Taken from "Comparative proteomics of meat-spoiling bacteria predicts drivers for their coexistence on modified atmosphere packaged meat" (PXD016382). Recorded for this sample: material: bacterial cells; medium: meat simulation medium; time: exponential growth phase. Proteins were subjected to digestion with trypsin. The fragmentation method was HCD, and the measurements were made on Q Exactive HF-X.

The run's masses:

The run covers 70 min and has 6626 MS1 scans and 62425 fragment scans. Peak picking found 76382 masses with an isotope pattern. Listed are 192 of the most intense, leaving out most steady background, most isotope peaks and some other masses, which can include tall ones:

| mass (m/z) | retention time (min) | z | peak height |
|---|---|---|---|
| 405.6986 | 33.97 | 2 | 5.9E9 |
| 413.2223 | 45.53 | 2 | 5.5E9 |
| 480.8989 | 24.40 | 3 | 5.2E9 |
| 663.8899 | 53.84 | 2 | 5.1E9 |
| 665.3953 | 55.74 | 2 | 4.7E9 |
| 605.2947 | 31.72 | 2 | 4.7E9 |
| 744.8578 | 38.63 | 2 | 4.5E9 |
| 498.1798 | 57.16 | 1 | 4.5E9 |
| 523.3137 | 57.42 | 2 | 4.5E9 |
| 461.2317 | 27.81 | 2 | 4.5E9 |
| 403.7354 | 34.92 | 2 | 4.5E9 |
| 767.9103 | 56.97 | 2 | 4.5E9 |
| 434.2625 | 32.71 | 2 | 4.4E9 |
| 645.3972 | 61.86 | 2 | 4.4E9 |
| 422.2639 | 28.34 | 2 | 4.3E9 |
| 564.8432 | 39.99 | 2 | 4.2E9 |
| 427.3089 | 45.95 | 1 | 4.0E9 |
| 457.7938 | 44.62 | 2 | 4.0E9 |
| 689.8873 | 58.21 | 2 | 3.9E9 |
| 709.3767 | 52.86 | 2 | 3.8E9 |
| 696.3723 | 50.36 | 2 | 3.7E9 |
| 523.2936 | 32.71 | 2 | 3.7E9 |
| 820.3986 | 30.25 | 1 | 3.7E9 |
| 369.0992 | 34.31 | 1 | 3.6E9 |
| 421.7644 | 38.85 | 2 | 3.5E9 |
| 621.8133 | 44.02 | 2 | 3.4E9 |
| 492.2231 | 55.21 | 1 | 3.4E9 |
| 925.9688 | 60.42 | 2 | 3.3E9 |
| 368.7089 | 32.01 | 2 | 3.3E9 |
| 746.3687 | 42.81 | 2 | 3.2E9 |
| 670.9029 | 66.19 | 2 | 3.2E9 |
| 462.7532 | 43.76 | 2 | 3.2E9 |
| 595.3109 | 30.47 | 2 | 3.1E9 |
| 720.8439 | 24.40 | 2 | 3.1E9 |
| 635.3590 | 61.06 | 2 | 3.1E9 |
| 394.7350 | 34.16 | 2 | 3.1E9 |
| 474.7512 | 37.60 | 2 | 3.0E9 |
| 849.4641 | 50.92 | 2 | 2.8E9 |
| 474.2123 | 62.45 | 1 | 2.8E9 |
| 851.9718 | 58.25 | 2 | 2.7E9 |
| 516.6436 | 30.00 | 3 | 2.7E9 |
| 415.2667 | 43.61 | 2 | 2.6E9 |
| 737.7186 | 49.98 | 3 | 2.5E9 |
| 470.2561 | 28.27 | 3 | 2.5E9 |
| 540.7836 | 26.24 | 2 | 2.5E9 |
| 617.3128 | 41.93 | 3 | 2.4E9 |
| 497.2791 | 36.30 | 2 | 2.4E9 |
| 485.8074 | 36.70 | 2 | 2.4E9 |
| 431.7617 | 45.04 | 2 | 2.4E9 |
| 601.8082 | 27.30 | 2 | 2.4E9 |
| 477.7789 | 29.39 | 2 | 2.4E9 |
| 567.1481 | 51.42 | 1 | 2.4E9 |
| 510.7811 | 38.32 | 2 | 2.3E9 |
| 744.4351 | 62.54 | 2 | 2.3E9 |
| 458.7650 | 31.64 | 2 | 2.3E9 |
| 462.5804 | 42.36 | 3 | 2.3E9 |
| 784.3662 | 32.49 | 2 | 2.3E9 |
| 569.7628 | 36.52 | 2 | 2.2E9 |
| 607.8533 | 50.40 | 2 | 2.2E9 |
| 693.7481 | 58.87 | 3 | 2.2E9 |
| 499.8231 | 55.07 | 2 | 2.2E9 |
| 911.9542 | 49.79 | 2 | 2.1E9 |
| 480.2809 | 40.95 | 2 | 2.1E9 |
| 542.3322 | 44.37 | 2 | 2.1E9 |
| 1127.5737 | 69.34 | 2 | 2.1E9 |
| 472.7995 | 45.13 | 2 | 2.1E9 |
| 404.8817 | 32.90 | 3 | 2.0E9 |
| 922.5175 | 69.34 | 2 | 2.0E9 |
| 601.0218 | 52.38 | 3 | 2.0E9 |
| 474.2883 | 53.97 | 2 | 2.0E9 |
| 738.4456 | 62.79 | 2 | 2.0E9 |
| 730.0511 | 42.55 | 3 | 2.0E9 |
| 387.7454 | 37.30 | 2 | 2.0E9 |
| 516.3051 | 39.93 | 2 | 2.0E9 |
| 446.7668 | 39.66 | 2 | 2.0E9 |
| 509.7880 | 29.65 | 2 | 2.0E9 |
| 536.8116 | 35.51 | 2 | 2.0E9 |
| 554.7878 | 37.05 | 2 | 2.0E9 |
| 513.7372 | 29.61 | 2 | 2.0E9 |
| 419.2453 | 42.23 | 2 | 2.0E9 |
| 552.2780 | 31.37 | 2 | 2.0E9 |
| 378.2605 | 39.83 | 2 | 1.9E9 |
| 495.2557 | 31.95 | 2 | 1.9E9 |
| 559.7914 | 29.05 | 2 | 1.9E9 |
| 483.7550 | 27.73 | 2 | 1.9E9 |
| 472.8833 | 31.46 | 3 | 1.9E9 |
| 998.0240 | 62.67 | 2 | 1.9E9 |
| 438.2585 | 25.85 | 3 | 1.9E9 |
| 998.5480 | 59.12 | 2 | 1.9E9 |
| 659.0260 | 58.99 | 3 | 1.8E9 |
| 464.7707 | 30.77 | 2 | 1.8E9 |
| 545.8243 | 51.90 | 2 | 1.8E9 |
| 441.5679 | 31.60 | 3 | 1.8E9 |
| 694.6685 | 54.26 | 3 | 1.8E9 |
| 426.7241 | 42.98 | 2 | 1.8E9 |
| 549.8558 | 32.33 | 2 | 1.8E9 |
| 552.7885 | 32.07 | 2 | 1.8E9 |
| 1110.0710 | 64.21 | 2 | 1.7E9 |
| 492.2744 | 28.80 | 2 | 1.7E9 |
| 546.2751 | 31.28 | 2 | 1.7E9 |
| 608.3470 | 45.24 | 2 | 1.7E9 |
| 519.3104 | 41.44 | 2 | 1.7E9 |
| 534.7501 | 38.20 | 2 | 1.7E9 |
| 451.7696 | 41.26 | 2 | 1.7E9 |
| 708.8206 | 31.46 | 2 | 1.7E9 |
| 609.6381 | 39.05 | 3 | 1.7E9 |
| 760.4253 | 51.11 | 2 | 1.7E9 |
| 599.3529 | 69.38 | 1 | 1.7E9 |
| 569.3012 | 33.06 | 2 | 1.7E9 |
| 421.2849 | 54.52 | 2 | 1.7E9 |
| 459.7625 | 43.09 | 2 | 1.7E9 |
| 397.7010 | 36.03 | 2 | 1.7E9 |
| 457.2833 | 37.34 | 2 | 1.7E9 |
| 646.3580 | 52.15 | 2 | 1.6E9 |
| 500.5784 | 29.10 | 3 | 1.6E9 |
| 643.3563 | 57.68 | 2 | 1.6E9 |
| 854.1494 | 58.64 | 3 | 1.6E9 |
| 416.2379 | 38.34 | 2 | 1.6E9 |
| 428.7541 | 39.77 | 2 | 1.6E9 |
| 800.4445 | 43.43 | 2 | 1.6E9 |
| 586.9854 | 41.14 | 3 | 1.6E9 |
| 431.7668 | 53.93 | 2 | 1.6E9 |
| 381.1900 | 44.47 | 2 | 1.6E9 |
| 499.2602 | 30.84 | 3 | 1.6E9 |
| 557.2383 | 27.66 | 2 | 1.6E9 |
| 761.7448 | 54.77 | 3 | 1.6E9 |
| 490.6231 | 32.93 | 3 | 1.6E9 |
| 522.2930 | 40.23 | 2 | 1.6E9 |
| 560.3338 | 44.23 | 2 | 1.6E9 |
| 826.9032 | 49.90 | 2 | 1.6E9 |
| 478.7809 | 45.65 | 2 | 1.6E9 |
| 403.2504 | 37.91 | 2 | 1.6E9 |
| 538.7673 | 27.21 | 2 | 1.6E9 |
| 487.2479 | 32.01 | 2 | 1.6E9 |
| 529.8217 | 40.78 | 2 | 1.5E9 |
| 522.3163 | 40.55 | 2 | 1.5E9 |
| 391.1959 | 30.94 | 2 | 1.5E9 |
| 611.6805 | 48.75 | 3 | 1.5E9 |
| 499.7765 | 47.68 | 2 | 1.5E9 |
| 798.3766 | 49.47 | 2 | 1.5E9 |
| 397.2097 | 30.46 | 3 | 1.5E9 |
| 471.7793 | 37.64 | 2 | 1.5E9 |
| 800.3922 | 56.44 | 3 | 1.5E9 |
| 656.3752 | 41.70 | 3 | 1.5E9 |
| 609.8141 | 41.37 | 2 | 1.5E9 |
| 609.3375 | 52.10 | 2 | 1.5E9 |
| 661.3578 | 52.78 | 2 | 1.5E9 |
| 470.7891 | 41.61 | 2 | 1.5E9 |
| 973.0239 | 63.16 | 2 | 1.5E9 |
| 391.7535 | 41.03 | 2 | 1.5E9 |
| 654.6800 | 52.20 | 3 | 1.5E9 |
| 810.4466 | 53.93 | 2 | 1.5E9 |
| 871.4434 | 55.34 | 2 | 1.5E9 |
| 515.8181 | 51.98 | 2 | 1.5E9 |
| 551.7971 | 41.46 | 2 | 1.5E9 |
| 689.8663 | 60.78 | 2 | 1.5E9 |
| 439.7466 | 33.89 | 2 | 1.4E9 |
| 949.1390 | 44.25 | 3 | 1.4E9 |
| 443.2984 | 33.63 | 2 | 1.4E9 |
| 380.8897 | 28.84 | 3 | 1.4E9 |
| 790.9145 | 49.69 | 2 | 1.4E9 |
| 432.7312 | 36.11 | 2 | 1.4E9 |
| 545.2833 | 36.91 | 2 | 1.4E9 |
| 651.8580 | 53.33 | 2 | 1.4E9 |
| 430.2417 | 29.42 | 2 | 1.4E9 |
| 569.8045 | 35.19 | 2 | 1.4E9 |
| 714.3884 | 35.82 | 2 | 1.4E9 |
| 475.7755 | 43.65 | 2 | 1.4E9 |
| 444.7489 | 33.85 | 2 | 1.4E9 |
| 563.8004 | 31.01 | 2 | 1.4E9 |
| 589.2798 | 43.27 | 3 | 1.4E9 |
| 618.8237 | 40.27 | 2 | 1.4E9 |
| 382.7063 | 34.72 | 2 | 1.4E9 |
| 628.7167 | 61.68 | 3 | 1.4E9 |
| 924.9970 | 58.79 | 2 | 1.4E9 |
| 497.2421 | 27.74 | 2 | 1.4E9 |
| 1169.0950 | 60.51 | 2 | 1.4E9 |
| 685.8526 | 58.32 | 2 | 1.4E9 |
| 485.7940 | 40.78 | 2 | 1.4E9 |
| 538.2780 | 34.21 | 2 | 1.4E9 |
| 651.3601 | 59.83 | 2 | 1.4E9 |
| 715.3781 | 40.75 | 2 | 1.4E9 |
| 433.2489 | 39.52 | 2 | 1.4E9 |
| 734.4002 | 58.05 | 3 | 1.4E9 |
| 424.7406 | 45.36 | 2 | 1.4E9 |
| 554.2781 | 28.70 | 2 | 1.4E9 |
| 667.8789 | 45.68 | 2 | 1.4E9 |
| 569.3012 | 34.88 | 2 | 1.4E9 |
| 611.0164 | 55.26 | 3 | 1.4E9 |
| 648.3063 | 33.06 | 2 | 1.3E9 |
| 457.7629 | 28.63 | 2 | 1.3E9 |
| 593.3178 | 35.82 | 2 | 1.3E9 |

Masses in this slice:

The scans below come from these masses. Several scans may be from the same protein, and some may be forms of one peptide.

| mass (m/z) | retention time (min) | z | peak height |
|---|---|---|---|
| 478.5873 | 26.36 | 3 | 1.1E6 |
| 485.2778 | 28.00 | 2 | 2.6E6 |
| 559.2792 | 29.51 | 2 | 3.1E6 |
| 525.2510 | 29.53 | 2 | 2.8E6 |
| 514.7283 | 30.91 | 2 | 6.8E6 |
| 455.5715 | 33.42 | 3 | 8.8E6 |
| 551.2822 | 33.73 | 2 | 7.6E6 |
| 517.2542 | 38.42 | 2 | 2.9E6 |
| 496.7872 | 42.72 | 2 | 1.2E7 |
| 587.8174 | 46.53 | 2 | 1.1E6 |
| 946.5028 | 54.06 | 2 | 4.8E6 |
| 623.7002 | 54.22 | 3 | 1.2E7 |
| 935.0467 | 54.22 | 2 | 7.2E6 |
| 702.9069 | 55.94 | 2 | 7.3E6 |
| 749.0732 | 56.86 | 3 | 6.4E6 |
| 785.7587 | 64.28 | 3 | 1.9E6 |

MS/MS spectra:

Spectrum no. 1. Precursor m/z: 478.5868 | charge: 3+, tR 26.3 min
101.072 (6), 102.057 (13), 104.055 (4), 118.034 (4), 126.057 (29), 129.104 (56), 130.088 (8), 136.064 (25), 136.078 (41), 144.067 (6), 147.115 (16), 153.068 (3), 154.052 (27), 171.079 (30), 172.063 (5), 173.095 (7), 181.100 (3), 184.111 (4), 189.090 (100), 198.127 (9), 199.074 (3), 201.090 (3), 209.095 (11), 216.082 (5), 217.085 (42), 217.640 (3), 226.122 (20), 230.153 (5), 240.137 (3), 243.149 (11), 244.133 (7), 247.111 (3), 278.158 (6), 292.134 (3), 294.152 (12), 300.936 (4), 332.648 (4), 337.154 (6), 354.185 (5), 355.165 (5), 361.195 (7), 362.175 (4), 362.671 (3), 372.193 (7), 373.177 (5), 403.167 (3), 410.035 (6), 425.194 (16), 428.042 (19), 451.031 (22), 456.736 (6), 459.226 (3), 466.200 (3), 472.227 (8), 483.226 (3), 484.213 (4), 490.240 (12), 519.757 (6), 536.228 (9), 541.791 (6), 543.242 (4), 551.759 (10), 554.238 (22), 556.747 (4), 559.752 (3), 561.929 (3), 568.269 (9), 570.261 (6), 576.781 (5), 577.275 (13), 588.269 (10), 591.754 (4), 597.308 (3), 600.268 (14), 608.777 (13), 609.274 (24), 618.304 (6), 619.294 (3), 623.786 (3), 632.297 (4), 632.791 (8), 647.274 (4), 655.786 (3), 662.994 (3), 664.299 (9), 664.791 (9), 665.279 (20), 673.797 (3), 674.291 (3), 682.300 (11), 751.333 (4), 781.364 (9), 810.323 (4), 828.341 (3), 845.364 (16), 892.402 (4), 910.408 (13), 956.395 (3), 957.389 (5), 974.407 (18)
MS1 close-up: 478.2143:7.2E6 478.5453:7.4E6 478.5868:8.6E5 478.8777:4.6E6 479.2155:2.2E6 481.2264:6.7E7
Matched peaks: -
Rank 1: unidentified

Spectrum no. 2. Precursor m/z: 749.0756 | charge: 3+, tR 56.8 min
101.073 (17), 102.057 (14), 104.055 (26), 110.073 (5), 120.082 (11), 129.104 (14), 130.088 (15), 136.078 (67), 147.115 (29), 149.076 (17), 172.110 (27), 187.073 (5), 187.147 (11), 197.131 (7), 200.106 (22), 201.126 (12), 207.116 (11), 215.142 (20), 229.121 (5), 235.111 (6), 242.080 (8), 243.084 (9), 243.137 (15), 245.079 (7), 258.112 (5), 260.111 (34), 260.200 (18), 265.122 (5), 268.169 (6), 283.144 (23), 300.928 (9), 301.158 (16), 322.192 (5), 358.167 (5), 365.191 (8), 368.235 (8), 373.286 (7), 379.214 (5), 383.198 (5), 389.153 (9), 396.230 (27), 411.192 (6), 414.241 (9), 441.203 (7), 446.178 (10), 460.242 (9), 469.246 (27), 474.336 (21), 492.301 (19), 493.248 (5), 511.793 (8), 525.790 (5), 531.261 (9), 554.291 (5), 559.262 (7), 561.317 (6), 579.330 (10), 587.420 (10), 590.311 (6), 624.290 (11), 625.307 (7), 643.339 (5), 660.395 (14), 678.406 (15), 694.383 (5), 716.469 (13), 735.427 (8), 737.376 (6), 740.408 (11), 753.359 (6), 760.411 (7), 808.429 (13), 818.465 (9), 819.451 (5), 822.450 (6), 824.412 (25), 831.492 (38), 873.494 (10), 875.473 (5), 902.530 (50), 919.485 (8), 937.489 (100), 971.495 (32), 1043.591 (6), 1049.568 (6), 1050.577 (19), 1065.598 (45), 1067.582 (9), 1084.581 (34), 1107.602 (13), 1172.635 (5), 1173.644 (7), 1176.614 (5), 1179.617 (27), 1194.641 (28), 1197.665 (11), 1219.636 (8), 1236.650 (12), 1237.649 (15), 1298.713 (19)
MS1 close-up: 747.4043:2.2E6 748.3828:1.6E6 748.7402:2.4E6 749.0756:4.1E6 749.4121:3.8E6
Matched peaks:
y1 +K: 147.115
y2 +L: 260.200
y3 +L: 373.286
y3(2+): 187.147
y4 +T: 474.336
y5 +I: 587.420
y6 +E: 716.469
y7 +D: 831.492
y8 +A: 902.530
y9 +Y: 1065.598
y10 +E: 1194.641
b3 +LAH: 322.192
b4 +G: 379.214
b5 +L: 492.301
b6 +S: 579.330
b7 +V: 678.406
b8 +G: 735.427
b9 +S: 822.450
b10 +D: 937.489
b10(2+): 469.246
b11 +I: 1050.577
b11(2+): 525.790
b12 +E: 1179.617
b12(2+): 590.311
y1-18: 129.104
y1-17: 130.088
b6-18: 561.317
b7-18: 660.395
b10-18: 919.485
b10-18(2+): 460.242
int(AD): 187.073
int(IT-18): 197.131
int(LS): 201.126
int(YA-28): 207.116
int(IT): 215.142
int(DI): 229.121
int(YA): 235.111
int(IE): 243.137
int(DE): 245.079
int(DIE): 358.167
Imm-E: 102.057
Imm-H: 110.073
Imm-Y: 136.078
Rank 1: LAHGLSVGSDIEYADEITLLK as its M+1 isotope, very high, 99%
Source protein: Recombination protein RecR (recR, A0AAW9K0Y4)

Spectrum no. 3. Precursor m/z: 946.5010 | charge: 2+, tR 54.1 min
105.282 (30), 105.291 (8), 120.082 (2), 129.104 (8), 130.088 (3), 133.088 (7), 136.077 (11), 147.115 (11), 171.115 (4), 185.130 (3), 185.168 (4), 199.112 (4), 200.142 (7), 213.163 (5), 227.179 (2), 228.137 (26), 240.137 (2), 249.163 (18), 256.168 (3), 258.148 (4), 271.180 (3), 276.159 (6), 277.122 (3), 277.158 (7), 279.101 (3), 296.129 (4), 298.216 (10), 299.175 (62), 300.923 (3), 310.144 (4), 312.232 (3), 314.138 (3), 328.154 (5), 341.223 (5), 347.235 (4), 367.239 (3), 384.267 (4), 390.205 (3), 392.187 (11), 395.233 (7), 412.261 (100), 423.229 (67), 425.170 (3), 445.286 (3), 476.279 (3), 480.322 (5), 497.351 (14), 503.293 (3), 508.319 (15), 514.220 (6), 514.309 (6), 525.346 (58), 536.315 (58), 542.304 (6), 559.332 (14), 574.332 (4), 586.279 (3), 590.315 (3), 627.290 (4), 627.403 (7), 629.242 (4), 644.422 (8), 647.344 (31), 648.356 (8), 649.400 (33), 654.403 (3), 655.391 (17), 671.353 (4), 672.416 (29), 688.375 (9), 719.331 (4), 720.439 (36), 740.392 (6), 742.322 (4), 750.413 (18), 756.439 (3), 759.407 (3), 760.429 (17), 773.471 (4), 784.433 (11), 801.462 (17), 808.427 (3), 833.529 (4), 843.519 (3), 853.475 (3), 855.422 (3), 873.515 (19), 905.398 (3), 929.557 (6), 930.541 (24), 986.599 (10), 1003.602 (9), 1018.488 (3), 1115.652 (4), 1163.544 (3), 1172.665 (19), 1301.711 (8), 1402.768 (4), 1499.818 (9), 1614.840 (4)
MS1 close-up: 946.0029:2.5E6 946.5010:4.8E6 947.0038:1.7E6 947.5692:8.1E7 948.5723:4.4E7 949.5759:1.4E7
Matched peaks:
y1 +K: 147.115
y3 +SL: 347.235
y4 +E: 476.279
y5 +N: 590.315
y6 +G: 647.344
y7 +I: 760.429
y8 +L: 873.515
y9 +I: 986.599
y10 +E: 1115.652
y11 +G: 1172.665
y12 +E: 1301.711
y13 +T: 1402.768
y14 +P: 1499.818
y14(2+): 750.413
y15 +D: 1614.840
b2 +LY: 277.158
b3 +D: 392.187
b6 +PTE: 719.331
b8 +GE: 905.398
b9 +I: 1018.488
y1-18: 129.104
y1-17: 130.088
a2: 249.163
int(DPT-18): 296.129
int(PTE-18): 310.144
int(DPT): 314.138
int(PTE): 328.154
int(PTEGE): 514.220
Imm-Y: 136.077
Rank 1: LYDPTEGEILIGNESLK as its M+1 isotope, very high, 99%
Source protein: ABC transporter ATP-binding protein (RAK27_02130, A0AAW9JUZ0)

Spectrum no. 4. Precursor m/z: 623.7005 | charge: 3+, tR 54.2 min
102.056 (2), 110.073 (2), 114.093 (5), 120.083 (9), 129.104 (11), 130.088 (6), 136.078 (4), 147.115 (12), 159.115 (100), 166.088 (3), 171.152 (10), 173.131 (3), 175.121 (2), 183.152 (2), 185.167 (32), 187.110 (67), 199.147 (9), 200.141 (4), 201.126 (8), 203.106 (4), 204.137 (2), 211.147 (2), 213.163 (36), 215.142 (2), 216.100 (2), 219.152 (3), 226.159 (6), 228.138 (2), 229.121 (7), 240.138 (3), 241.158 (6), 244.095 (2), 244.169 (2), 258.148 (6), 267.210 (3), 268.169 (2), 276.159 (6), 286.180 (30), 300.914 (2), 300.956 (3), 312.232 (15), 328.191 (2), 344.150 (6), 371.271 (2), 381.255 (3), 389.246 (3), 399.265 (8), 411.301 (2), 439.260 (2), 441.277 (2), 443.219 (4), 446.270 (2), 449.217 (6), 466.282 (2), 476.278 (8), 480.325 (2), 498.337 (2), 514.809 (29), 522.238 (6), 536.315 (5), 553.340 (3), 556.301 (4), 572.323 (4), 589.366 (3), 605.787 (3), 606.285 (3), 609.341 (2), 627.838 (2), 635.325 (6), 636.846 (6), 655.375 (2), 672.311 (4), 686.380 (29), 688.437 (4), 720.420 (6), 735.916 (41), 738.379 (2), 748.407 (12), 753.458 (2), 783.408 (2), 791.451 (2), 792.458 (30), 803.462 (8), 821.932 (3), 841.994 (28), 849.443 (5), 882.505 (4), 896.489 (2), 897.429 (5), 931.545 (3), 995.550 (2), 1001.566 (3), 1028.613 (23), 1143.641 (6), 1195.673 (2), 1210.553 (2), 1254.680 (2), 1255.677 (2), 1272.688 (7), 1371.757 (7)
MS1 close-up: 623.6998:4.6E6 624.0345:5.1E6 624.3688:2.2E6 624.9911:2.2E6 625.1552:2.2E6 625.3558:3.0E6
Matched peaks:
y1 +K: 147.115
y2 +E: 276.159
y3 +L: 389.246
y4 +S: 476.278
y5 +I: 589.366
y6 +V: 688.437
y7 +D: 803.462
y8(2+) +K: 466.282
y9 +P: 1028.613
y9(2+): 514.809
y10 +D: 1143.641
y10(2+): 572.323
y11 +E: 1272.688
y11(2+): 636.846
y12 +V: 1371.757
y12(2+): 686.380
y13(2+) +V: 735.916
y14(2+) +L: 792.458
y15(2+) +V: 841.994
b2 +SV: 187.110
b3 +V: 286.180
b4 +L: 399.265
b5 +V: 498.337
y1-18: 129.104
y1-17: 130.088
y2-18: 258.148
y11-18: 1254.680
y11-18(2+): 627.838
b3-18: 268.169
b4-18: 381.255
b5-18: 480.325
a2: 159.115
a4: 371.271
int(VV-28): 171.152
int(IS-28): 173.131
int(VL-28): 185.167
int(VV): 199.147
int(IS): 201.126
int(VL): 213.163
int(PK): 226.159
int(VE): 229.121
int(VVL): 312.232
int(VVE): 328.191
int(VED): 344.150
int(VVLV): 411.301
int(LVVE): 441.277
int(VVED): 443.219
int(PKDVI): 553.340
Imm-E: 102.056
y11-18+i: 1255.677
Rank 1: SVVLVVEDPKDVISLEK, very high, 99%
Source protein: Recombination protein RecR (recR, A0AAW9K0Y4)

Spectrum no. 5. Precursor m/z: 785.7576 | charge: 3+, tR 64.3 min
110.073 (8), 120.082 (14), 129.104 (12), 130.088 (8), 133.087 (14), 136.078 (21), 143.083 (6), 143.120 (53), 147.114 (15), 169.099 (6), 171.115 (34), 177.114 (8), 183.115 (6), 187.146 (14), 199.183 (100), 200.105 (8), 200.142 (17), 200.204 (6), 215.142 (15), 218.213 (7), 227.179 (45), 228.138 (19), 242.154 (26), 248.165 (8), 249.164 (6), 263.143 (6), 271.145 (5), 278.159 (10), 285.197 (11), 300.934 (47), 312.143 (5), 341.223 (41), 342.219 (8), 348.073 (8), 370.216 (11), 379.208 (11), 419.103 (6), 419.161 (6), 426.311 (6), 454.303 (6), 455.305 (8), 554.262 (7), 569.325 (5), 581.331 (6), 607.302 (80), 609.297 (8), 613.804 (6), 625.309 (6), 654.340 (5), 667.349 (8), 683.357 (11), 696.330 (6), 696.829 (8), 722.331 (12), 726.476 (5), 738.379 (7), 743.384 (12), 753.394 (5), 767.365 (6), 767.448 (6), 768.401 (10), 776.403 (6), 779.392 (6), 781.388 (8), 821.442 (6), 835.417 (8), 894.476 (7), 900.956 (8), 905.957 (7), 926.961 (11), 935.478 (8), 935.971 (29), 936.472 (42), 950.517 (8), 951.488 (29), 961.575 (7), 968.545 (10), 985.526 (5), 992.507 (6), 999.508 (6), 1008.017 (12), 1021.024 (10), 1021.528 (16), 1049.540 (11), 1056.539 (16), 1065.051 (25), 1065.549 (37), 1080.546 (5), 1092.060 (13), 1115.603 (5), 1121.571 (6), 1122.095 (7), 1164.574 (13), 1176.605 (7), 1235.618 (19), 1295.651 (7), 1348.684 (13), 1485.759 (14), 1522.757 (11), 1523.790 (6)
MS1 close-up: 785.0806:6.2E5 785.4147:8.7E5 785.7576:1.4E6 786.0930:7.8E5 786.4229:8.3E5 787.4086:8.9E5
Matched peaks:
y1 +K: 147.114
y2 +M: 278.159
y3 +T: 379.208
y5 +PM: 607.302
y6 +D: 722.331
y7 +I: 835.417
y8 +T: 936.472
y9 +L: 1049.540
y10 +D: 1164.574
y11 +A: 1235.618
y12 +L: 1348.684
y13 +H: 1485.759
y13(2+): 743.384
y16(2+) +DSI: 900.956
y17(2+) +T: 951.488
y18(2+) +L: 1008.017
y19(2+) +N: 1065.051
y20(2+) +L: 1121.571
b2 +LL: 227.179
b3 +N: 341.223
b4 +L: 454.303
y1-18: 129.104
y1-17: 130.088
y11-18(2+): 609.297
y18-17(2+): 999.508
y19-17(2+): 1056.539
a2: 199.183
a4: 426.311
Imm-H: 110.073
y19(2+)+i: 1065.549
Rank 1: LLNLTDSIHLADLTIDPMTMK, very high, 99%
Source protein: Response regulator transcription factor (RAK27_11045, A0AAW9K388)

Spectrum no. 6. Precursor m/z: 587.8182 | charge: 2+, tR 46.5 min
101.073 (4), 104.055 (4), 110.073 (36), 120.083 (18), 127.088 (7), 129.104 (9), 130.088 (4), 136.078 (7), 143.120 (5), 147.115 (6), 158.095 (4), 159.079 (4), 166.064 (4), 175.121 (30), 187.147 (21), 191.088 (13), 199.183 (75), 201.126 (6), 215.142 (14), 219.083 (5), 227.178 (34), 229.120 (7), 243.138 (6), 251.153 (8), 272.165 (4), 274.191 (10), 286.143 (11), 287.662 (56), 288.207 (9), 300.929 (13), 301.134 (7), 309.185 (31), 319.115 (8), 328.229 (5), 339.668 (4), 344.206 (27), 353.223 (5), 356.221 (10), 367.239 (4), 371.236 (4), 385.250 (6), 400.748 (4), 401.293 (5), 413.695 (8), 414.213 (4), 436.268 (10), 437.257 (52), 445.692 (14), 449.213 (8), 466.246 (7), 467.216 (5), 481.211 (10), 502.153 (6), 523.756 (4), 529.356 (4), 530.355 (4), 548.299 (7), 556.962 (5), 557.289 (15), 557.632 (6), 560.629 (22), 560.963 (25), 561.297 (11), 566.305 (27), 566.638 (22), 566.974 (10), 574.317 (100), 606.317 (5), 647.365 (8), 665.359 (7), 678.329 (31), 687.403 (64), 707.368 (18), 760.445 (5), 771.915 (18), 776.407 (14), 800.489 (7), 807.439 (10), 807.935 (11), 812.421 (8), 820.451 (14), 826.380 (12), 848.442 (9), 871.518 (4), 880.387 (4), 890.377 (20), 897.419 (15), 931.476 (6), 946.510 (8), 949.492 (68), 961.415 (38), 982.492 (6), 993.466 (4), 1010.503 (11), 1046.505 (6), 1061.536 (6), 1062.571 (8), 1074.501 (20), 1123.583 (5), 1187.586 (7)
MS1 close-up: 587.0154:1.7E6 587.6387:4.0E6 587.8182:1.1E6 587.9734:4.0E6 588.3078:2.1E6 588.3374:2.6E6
Matched peaks:
y1 +K: 147.115
y5: 548.299
y6 +V: 647.365
y7 +E: 776.407
y9 +GL: 946.510
y10 +D: 1061.536
b2 +LD: 229.120
b3 +G: 286.143
y1-18: 129.104
y1-17: 130.088
b10-18: 1010.503
a2: 201.126
Imm-Q: 101.073
Imm-M: 104.055
Rank 1: LDGLEVAAQMK, high, 90%
Source protein: Response regulator transcription factor (RAK27_11045, A0AAW9K388)

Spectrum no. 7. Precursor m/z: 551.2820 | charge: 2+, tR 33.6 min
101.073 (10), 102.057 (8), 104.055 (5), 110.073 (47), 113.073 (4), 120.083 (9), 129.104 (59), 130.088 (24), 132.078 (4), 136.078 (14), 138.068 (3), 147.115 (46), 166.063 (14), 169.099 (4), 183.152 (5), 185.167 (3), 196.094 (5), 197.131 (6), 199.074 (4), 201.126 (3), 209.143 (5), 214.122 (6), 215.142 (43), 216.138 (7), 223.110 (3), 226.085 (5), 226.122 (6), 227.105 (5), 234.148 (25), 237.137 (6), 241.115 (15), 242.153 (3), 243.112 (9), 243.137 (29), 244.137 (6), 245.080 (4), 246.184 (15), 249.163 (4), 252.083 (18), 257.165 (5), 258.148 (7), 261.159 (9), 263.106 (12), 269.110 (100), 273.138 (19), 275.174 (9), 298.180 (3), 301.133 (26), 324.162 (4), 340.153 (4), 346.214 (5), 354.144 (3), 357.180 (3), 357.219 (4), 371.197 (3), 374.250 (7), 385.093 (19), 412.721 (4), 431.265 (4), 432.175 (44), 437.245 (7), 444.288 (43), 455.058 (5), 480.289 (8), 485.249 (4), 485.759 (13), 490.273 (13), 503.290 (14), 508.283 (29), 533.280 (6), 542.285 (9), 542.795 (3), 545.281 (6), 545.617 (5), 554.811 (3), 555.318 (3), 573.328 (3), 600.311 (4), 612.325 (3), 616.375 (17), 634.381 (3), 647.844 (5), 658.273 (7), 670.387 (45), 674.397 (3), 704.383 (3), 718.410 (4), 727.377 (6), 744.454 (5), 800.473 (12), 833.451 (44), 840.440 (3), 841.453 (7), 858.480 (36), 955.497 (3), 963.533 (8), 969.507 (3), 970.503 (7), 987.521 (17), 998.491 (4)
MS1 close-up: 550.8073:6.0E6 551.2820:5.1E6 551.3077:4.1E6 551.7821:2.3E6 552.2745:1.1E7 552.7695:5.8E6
Matched peaks:
y1 +K: 147.115
y2 +S: 234.148
y4 +PI: 444.288
y5 +E: 573.328
y6 +P: 670.387
y7 +Y: 833.451
y8 +H: 970.503
y8(2+): 485.759
b2 +MH: 269.110
b3 +Y: 432.175
b5 +PE: 658.273
y1-18: 129.104
y1-17: 130.088
y2-18: 216.138
y5-18: 555.318
a2: 241.115
int(IS): 201.126
int(PE): 227.105
int(HY-28): 273.138
int(PIS): 298.180
int(HY): 301.133
int(PEP): 324.162
int(PEPI): 437.245
Imm-E: 102.057
Imm-M: 104.055
Imm-H: 110.073
Imm-Y: 136.078
Rank 1: MHYPEPISK, very high, 99%
Source protein: Recombination protein RecR (recR, A0AAW9K0Y4)

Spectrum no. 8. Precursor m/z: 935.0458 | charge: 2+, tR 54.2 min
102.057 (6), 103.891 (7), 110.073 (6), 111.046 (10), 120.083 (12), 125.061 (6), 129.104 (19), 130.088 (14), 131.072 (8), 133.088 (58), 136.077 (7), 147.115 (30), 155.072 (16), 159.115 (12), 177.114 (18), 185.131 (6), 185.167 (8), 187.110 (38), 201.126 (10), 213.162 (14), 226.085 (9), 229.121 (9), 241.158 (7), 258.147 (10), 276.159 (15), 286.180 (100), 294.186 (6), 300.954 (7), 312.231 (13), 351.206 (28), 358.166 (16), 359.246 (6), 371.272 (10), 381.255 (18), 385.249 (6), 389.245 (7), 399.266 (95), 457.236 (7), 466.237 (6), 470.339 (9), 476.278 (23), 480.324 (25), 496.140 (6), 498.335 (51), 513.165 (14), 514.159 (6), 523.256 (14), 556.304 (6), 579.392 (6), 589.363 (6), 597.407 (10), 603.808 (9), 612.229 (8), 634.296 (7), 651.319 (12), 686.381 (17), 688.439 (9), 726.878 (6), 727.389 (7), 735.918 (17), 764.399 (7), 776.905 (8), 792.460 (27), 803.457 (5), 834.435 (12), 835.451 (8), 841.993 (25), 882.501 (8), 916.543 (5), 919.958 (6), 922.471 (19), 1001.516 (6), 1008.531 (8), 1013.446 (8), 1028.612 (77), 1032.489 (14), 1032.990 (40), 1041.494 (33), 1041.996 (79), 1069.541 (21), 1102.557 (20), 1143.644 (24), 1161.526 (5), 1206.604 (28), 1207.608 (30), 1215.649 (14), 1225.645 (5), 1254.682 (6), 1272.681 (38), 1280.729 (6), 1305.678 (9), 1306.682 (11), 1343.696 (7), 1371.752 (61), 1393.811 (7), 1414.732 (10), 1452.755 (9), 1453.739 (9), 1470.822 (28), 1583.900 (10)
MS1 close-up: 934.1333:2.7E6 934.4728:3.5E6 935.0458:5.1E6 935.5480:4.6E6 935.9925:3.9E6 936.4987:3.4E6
The same neutral mass as scan 4, in a different charge state and at about the same time. Recurring here: scan 4's y9, y10, y11, y12, y12(2+), y13(2+), y14(2+) and y15(2+).
Matched peaks:
y1 +K: 147.115
y2 +E: 276.159
y3 +L: 389.245
y4 +S: 476.278
y5 +I: 589.363
y6 +V: 688.439
y7 +D: 803.457
y9 +PK: 1028.612
y10 +D: 1143.644
y11 +E: 1272.681
y12 +V: 1371.752
y12(2+): 686.381
y13 +V: 1470.822
y13(2+): 735.918
y14 +L: 1583.900
y14(2+): 792.460
y15(2+) +V: 841.993
b2 +SV: 187.110
b3 +V: 286.180
b4 +L: 399.266
b5 +V: 498.335
b6 +V: 597.407
b12: 1280.729
b13 +I: 1393.811
y1-18: 129.104
y1-17: 130.088
y2-18: 258.147
y11-18: 1254.682
b4-18: 381.255
b5-18: 480.324
b6-18: 579.392
a2: 159.115
a4: 371.272
a5: 470.339
int(VL-28): 185.167
int(IS): 201.126
int(VL): 213.162
int(VVL): 312.231
Imm-E: 102.057
Rank 1: SVVLVVEDPKDVISLEK, very high, 99%
Source protein: Recombination protein RecR (recR, A0AAW9K0Y4)
Another precursor seems to contribute: DLEVAQLTDENANVALR (2+), giving b2 229.121, b3 358.166, y3 359.246, b4 457.236, y9 1001.516, y10 1102.557, y11 1215.649

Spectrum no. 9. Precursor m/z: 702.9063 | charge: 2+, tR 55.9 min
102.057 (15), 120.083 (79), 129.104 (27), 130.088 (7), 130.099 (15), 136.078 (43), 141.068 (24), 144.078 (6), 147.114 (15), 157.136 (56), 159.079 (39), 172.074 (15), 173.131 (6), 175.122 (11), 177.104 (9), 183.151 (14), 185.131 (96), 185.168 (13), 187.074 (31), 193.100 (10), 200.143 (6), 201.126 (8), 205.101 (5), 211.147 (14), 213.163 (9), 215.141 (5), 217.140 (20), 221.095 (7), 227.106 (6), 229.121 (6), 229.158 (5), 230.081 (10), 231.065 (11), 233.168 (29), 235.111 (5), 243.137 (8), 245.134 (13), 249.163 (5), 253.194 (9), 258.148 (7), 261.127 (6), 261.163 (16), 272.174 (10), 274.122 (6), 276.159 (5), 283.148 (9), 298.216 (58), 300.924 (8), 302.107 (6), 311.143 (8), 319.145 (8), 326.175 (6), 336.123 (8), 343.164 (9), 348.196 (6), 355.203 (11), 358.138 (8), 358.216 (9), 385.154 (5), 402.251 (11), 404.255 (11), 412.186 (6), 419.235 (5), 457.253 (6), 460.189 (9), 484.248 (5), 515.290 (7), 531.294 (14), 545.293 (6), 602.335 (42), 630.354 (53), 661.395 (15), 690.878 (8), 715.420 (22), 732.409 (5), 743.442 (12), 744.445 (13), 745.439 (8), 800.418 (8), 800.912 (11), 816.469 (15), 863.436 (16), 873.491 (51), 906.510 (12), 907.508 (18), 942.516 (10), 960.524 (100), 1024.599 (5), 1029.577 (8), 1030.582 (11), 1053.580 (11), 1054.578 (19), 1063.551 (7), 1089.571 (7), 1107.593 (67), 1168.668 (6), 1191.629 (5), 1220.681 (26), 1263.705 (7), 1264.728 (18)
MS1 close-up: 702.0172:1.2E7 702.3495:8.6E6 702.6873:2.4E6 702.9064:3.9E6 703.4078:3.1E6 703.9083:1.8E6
Matched peaks:
y1 +R: 175.122
y3 +NL: 402.251
y4 +E: 531.294
y5 +A: 602.335
y6 +I: 715.420
y6(2+): 358.216
y7 +T: 816.469
y8 +G: 873.491
y9 +S: 960.524
y10 +F: 1107.593
y11 +L: 1220.681
b2 +AI: 185.131
b3 +L: 298.216
y9-18: 942.516
y10-18(2+): 545.293
a2: 157.136
int(GT-18): 141.068
int(GT): 159.079
int(TI): 215.141
int(LF-28): 233.168
int(FS): 235.111
int(LF): 261.163
int(LFS): 348.196
Imm-E: 102.057
Imm-F: 120.083
Rank 1: AILFSGTIAENLR, very high, 99%
Source protein: ABC transporter ATP-binding protein (RAK27_02130, A0AAW9JUZ0)

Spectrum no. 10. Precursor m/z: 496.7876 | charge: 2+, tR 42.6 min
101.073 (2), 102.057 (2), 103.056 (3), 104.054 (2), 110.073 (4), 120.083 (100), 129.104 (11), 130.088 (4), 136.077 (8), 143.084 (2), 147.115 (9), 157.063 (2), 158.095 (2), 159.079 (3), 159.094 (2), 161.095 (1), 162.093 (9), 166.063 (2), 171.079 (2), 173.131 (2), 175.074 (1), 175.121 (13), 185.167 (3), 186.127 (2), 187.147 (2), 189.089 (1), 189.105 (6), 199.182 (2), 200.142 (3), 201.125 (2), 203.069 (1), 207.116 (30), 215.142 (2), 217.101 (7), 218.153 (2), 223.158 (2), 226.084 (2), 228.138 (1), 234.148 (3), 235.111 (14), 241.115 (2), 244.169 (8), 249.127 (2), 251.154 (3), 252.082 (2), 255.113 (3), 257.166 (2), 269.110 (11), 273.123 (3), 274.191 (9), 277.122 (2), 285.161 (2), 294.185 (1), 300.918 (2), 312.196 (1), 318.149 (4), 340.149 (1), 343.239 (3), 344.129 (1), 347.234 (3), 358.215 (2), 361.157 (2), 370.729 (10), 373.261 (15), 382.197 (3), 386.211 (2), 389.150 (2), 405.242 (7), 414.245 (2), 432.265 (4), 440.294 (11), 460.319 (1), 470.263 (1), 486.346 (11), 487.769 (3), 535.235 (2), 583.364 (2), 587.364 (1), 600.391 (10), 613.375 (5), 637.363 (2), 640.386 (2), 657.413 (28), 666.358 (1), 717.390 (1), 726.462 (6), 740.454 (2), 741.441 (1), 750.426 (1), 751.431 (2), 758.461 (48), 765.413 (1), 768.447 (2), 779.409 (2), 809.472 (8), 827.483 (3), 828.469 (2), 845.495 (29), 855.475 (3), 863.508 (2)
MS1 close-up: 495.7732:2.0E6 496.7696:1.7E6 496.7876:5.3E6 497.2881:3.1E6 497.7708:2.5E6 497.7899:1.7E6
Matched peaks:
y1 +R: 175.121
y2 +V: 274.191
y3 +V: 373.261
y4 +L: 486.346
y5 +N: 600.391
y6 +G: 657.413
y7 +T: 758.461
y8 +S: 845.495
b2 +FS: 235.111
y1-17: 158.095
y2-17: 257.166
y5-17: 583.364
y6-17: 640.386
y7-18: 740.454
y7-17: 741.441
y7-18(2+): 370.729
y8-18: 827.483
y8-17: 828.469
y8-18(2+): 414.245
b2-18: 217.101
b3-18: 318.149
a2: 207.116
int(TG): 159.079
int(ST-28): 161.095
int(ST-18): 171.079
int(ST): 189.089
int(NL-28): 200.142
int(NL): 228.138
int(TGN-18): 255.113
int(TGN): 273.123
int(GNL): 285.161
int(TGNL): 386.211
Imm-F: 120.083
Rank 1: FSTGNLVVR, very high, 99%
Source protein: ABC transporter ATP-binding protein (RAK27_02130, A0AAW9JUZ0)

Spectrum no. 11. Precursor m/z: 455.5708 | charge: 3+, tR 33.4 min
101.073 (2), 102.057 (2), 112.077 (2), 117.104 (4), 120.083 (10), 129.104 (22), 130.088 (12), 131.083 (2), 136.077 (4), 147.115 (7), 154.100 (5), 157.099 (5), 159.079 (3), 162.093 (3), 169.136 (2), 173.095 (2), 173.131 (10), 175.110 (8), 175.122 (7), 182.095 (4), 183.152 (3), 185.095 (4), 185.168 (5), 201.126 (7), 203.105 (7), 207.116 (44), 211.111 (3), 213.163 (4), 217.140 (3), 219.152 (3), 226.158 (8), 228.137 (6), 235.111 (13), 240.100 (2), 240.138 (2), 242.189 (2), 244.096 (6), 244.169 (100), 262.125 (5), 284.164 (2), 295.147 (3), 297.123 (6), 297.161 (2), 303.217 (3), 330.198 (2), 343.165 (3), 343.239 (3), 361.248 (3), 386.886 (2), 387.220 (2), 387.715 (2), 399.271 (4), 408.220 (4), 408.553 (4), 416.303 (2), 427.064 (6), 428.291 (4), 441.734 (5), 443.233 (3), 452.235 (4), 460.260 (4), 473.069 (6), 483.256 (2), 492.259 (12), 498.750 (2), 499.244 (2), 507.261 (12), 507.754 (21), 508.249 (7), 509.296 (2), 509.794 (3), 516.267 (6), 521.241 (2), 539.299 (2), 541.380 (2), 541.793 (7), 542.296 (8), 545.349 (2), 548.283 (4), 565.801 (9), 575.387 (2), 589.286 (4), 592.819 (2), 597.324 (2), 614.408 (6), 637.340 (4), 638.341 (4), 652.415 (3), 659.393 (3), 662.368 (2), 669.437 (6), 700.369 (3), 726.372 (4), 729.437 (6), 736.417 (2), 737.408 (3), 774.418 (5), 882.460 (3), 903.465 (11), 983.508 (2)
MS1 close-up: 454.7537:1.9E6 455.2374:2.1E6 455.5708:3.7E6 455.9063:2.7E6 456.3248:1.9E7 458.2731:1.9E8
Matched peaks:
y1 +R: 175.122
y2 +K: 303.217
y3 +L: 416.303
y4 +E: 545.349
y5 +N: 659.393
y5(2+): 330.198
y6 +D: 774.418
y6(2+): 387.715
y7 +E: 903.465
y7(2+): 452.235
y8(2+) +Q: 516.267
y9(2+) +V: 565.801
b2 +SF: 235.111
y7-18(2+): 443.233
y8-18(2+): 507.261
y8-17(2+): 507.754
a2: 207.116
Imm-Q: 101.073
Imm-E: 102.057
Imm-F: 120.083
Rank 1: SFVQEDNELKR, very high, 99%
Source protein: ABC transporter ATP-binding protein (RAK27_02130, A0AAW9JUZ0)

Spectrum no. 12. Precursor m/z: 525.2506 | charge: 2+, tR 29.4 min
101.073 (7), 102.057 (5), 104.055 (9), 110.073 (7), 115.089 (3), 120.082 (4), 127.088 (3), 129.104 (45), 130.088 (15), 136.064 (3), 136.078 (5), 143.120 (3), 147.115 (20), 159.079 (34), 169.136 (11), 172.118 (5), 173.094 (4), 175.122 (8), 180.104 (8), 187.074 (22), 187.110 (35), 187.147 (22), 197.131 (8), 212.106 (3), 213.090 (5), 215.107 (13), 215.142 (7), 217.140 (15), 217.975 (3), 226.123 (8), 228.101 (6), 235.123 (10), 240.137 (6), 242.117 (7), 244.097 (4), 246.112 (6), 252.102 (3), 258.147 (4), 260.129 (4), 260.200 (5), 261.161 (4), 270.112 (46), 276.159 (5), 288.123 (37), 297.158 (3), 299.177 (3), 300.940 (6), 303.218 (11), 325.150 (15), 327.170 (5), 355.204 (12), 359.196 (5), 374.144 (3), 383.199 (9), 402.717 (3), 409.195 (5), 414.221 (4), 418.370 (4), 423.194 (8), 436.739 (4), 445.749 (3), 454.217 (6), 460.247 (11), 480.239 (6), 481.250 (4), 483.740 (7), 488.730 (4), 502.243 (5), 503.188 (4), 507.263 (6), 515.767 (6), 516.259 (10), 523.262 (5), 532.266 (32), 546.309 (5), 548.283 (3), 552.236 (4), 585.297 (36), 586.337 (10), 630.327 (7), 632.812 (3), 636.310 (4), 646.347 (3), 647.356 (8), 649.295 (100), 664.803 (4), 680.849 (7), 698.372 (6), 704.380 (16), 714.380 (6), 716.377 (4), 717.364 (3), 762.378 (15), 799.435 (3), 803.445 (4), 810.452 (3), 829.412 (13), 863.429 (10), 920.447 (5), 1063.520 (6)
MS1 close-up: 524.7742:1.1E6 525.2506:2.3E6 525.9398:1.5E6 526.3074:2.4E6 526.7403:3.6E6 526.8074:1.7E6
Matched peaks:
y1 +K: 147.115
y2 +E: 276.159
y3 +M(+15.99): 423.194
y4 +E: 552.236
y5 +P: 649.295
y5(2+): 325.150
y6 +L: 762.378
y7 +T: 863.429
b2 +DA: 187.074
b3 +T: 288.123
y1-18: 129.104
y1-17: 130.088
y2-18: 258.147
y3-64: 359.196
y5-64: 585.297
y7-64: 799.435
b3-18: 270.112
b4-18: 383.199
a2: 159.079
a3: 260.129
int(PEM(+15.99)): 374.144
int(PEM(+15.99)E): 503.188
Imm-E: 102.057
Imm-M: 104.055
Rank 1: DATLPEM(+15.99)EK, very high, 99%
Source protein: ABC transporter ATP-binding protein (RAK27_02130, A0AAW9JUZ0)

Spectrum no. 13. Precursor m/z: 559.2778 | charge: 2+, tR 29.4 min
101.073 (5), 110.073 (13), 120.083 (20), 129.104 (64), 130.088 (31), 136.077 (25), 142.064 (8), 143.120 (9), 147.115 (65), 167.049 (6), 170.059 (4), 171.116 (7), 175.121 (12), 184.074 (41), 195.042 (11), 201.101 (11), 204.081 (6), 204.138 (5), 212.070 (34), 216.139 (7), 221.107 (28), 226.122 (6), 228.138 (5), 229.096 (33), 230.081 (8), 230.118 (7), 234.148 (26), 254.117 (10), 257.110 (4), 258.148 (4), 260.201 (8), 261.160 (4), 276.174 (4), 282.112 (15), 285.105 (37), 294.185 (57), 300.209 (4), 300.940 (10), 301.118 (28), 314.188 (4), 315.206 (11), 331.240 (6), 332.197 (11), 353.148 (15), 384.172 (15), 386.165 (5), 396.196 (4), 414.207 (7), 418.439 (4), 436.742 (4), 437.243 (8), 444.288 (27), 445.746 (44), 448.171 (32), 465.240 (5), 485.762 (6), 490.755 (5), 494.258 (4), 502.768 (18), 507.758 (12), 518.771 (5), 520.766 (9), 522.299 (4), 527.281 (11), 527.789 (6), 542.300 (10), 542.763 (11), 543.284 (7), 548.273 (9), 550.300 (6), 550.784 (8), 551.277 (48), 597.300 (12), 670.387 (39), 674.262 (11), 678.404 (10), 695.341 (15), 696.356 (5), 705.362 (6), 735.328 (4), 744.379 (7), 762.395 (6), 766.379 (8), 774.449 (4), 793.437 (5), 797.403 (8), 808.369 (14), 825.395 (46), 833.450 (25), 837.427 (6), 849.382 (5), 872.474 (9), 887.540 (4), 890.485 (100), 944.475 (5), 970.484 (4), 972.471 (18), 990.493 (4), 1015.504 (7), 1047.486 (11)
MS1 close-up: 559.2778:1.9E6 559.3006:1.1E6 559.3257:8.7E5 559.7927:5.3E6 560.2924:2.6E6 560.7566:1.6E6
Relative to scan 7, the neutral mass is about 15.99 Da heavier. The peaks in common include scan 7's y1, y2, y4, y6, y7 and y8(2+). Shifted by that mass: scan 7's b2 to 285.105, b3 to 448.171, b5 to 674.262.
Matched peaks:
y1 +K: 147.115
y2 +S: 234.148
y4 +PI: 444.288
y6 +PE: 670.387
y7 +Y: 833.450
y8(2+) +H: 485.762
b2 +M(+15.99)H: 285.105
b3 +Y: 448.171
b5 +PE: 674.262
b6(2+) +P: 386.165
y1-18: 129.104
y1-17: 130.088
y2-18: 216.139
b2-64: 221.107
b3-64: 384.172
a2: 257.110
p-64(2+): 527.281
int(PEPI): 437.243
Imm-H: 110.073
Imm-Y: 136.077
Rank 1: M(+15.99)HYPEPISK, very high, 99%
Source protein: Recombination protein RecR (recR, A0AAW9K0Y4)
Another precursor seems to contribute: NNPDRVEFK (2+), giving b2 229.096, y2 294.185, y4 522.299, y5 678.404, b6 696.356, b7 825.395, y7 890.485, b8 972.471

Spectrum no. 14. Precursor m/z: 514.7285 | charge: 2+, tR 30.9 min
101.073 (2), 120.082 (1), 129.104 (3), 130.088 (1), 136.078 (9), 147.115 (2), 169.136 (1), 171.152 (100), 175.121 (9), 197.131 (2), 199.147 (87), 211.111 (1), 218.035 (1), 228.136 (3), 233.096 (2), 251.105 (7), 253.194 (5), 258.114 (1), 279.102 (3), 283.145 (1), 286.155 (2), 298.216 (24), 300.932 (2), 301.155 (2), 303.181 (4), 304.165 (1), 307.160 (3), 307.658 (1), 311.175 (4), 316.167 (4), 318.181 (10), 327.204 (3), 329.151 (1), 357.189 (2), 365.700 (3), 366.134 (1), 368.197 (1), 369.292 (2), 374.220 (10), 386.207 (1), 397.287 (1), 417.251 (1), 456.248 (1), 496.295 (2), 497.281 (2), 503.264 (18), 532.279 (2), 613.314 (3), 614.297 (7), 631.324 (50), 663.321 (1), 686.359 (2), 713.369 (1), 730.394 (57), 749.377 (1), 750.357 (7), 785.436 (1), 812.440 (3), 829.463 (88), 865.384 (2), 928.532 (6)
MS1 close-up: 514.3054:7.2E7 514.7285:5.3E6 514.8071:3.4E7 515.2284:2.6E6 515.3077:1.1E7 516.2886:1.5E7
Matched peaks:
y1 +R: 175.121
y2 +E: 304.165
y4 +VE: 532.279
y5 +M: 663.321
y6 +S: 750.357
y7 +D: 865.384
b2 +YD: 279.102
b3 +S: 366.134
y2-18: 286.155
a2: 251.105
Imm-Y: 136.078
Rank 1: YDSMVEER, high, 90%
Source protein: ABC transporter ATP-binding protein (RAK27_02130, A0AAW9JUZ0)
Another precursor seems to contribute: VVVVQEAQR (2+), giving b2 199.147, b3 298.216, y2 303.181, y3 374.220, b4 397.287, y4 503.264, y5 631.324, y6 730.394, y7 829.463, y8 928.532

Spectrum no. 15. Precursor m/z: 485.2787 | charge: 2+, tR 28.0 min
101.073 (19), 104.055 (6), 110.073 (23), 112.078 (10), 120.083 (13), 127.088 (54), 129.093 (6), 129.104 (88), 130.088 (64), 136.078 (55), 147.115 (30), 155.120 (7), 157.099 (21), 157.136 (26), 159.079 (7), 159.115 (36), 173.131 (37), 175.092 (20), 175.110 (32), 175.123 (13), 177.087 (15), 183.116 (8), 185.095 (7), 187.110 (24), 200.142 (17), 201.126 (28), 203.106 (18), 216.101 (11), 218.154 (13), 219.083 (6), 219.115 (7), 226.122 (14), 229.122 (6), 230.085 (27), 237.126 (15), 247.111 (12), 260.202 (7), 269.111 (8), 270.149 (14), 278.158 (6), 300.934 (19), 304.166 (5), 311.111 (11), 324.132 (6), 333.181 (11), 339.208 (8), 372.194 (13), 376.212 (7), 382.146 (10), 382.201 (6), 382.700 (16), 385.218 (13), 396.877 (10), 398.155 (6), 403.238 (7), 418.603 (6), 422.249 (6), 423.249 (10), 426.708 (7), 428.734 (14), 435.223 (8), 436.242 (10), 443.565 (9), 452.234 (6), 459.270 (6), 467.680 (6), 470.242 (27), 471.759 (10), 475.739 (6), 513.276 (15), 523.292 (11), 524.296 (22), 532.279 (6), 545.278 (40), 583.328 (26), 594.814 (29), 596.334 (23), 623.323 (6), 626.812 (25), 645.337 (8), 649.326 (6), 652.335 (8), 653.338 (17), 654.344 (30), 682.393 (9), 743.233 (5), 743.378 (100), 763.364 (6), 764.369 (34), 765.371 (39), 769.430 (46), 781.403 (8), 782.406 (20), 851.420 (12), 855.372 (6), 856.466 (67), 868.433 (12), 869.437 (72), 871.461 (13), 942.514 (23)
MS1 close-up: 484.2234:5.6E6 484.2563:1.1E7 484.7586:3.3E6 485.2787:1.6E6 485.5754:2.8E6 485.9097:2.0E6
Matched peaks:
y1 +K: 147.115
y3 +AD: 333.181
y4 +H: 470.242
y5 +I: 583.328
y6 +V: 682.393
y7 +S: 769.430
y7(2+): 385.218
y8 +S: 856.466
y8(2+): 428.734
b2 +IS: 201.126
y1-18: 129.104
y1-17: 130.088
y4-18: 452.234
y7-18(2+): 376.212
b2-18: 183.116
b3-18: 270.149
a2: 173.131
int(HAD): 324.132
Imm-H: 110.073
Rank 1: ISSVIHADK, high, 95%
Source protein: ABC transporter ATP-binding protein (RAK27_02130, A0AAW9JUZ0)
Another precursor seems to contribute: TTYM(+15.99)AKPNEVER (3+), giving y1 175.123, b2 203.106, y2 304.166, y3 403.238, y4 532.279, y6 743.378, y8 942.514

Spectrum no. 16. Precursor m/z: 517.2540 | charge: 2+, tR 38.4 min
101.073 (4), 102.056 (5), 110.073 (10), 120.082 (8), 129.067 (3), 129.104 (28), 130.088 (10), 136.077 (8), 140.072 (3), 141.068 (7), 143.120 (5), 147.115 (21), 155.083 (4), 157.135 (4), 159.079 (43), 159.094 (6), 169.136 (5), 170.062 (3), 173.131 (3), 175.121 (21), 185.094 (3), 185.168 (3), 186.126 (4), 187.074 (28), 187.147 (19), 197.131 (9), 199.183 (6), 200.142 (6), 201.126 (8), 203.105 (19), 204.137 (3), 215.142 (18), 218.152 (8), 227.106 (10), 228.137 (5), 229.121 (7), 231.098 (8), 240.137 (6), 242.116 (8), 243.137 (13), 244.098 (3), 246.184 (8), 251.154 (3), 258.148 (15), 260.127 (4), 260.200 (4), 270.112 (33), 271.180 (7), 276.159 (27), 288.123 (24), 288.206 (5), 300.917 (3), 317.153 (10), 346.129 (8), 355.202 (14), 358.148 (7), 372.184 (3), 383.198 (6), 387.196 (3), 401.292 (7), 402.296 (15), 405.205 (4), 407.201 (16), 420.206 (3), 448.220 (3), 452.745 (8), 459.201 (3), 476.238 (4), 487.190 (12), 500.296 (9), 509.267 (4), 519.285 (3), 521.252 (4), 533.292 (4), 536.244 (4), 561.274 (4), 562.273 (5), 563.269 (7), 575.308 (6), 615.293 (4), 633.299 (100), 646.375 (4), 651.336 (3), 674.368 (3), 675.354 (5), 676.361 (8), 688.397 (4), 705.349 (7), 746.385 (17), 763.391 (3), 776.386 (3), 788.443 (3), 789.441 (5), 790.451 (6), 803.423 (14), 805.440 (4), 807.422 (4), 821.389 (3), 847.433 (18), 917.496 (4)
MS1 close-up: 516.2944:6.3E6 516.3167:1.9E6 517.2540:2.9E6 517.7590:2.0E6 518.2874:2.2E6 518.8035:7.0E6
Relative to scan 12, this peptide measures about 15.99 Da lighter. Shared peaks include scan 12's b2, b3, y1 and y2. Shifted by that mass, divided by the ion's charge: scan 12's y3 to 407.201, y4 to 536.244, y5 to 633.299, y5(2+) to 317.153, y6 to 746.385.
Matched peaks:
y1 +K: 147.115
y2 +E: 276.159
y3 +M: 407.201
y4 +E: 536.244
y5 +P: 633.299
y5(2+): 317.153
y6 +L: 746.385
y7 +T: 847.433
b2 +DA: 187.074
b3 +T: 288.123
y1-18: 129.104
y1-17: 130.088
y2-18: 258.148
y5-18: 615.293
b3-18: 270.112
b4-18: 383.198
a2: 159.079
a3: 260.127
int(TL-28): 187.147
int(TL-18): 197.131
int(TL): 215.142
int(PE): 227.106
int(PEM): 358.148
int(PEME): 487.190
Imm-E: 102.056
Rank 1: DATLPEMEK, very high, 99%
Source protein: ABC transporter ATP-binding protein (RAK27_02130, A0AAW9JUZ0)

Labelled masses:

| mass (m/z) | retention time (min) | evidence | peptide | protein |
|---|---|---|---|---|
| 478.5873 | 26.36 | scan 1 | unknown | - |
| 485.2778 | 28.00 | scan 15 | ISSVIHADK | ABC transporter ATP-binding protein (A0AAW9JUZ0) |
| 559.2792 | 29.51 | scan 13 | M(+15.99)HYPEPISK | recR |
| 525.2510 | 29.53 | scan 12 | DATLPEM(+15.99)EK | ABC transporter ATP-binding protein (A0AAW9JUZ0) |
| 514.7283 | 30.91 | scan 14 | YDSMVEER | ABC transporter ATP-binding protein (A0AAW9JUZ0) |
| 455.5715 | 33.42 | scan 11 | SFVQEDNELKR | ABC transporter ATP-binding protein (A0AAW9JUZ0) |
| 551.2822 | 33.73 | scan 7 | MHYPEPISK | recR |
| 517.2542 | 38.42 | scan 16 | DATLPEMEK | ABC transporter ATP-binding protein (A0AAW9JUZ0) |
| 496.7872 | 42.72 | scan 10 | FSTGNLVVR | ABC transporter ATP-binding protein (A0AAW9JUZ0) |
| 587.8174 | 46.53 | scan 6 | LDGLEVAAQMK | Response regulator transcription factor (A0AAW9K388) |
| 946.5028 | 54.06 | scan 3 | LYDPTEGEILIGNESLK as its M+1 isotope | ABC transporter ATP-binding protein (A0AAW9JUZ0) |
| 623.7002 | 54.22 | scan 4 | SVVLVVEDPKDVISLEK | recR |
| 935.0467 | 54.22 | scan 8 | SVVLVVEDPKDVISLEK | recR |
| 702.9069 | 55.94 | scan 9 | AILFSGTIAENLR | ABC transporter ATP-binding protein (A0AAW9JUZ0) |
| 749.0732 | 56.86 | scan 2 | LAHGLSVGSDIEYADEITLLK as its M+1 isotope | recR |
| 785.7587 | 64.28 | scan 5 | LLNLTDSIHLADLTIDPMTMK | Response regulator transcription factor (A0AAW9K388) |

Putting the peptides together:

- Scans 2, 4, 7, 8 and 13: 3 peptides of Recombination protein RecR (recR, A0AAW9K0Y4). These scans cover residues 1-9, 80-96 and 170-190 of its 198 residues.
- Scans 3, 9, 10, 11, 12, 14, 15 and 16: 7 peptides of ABC transporter ATP-binding protein (RAK27_02130, A0AAW9JUZ0). These scans cover residues 106-114, 206-216, 380-396, 414-426, 431-439, 457-464 and 526-534 of its 573 residues.
- Scans 5 and 6: 2 peptides of Response regulator transcription factor (RAK27_11045, A0AAW9K388). These scans cover residues 57-67 and 114-134 of its 212 residues.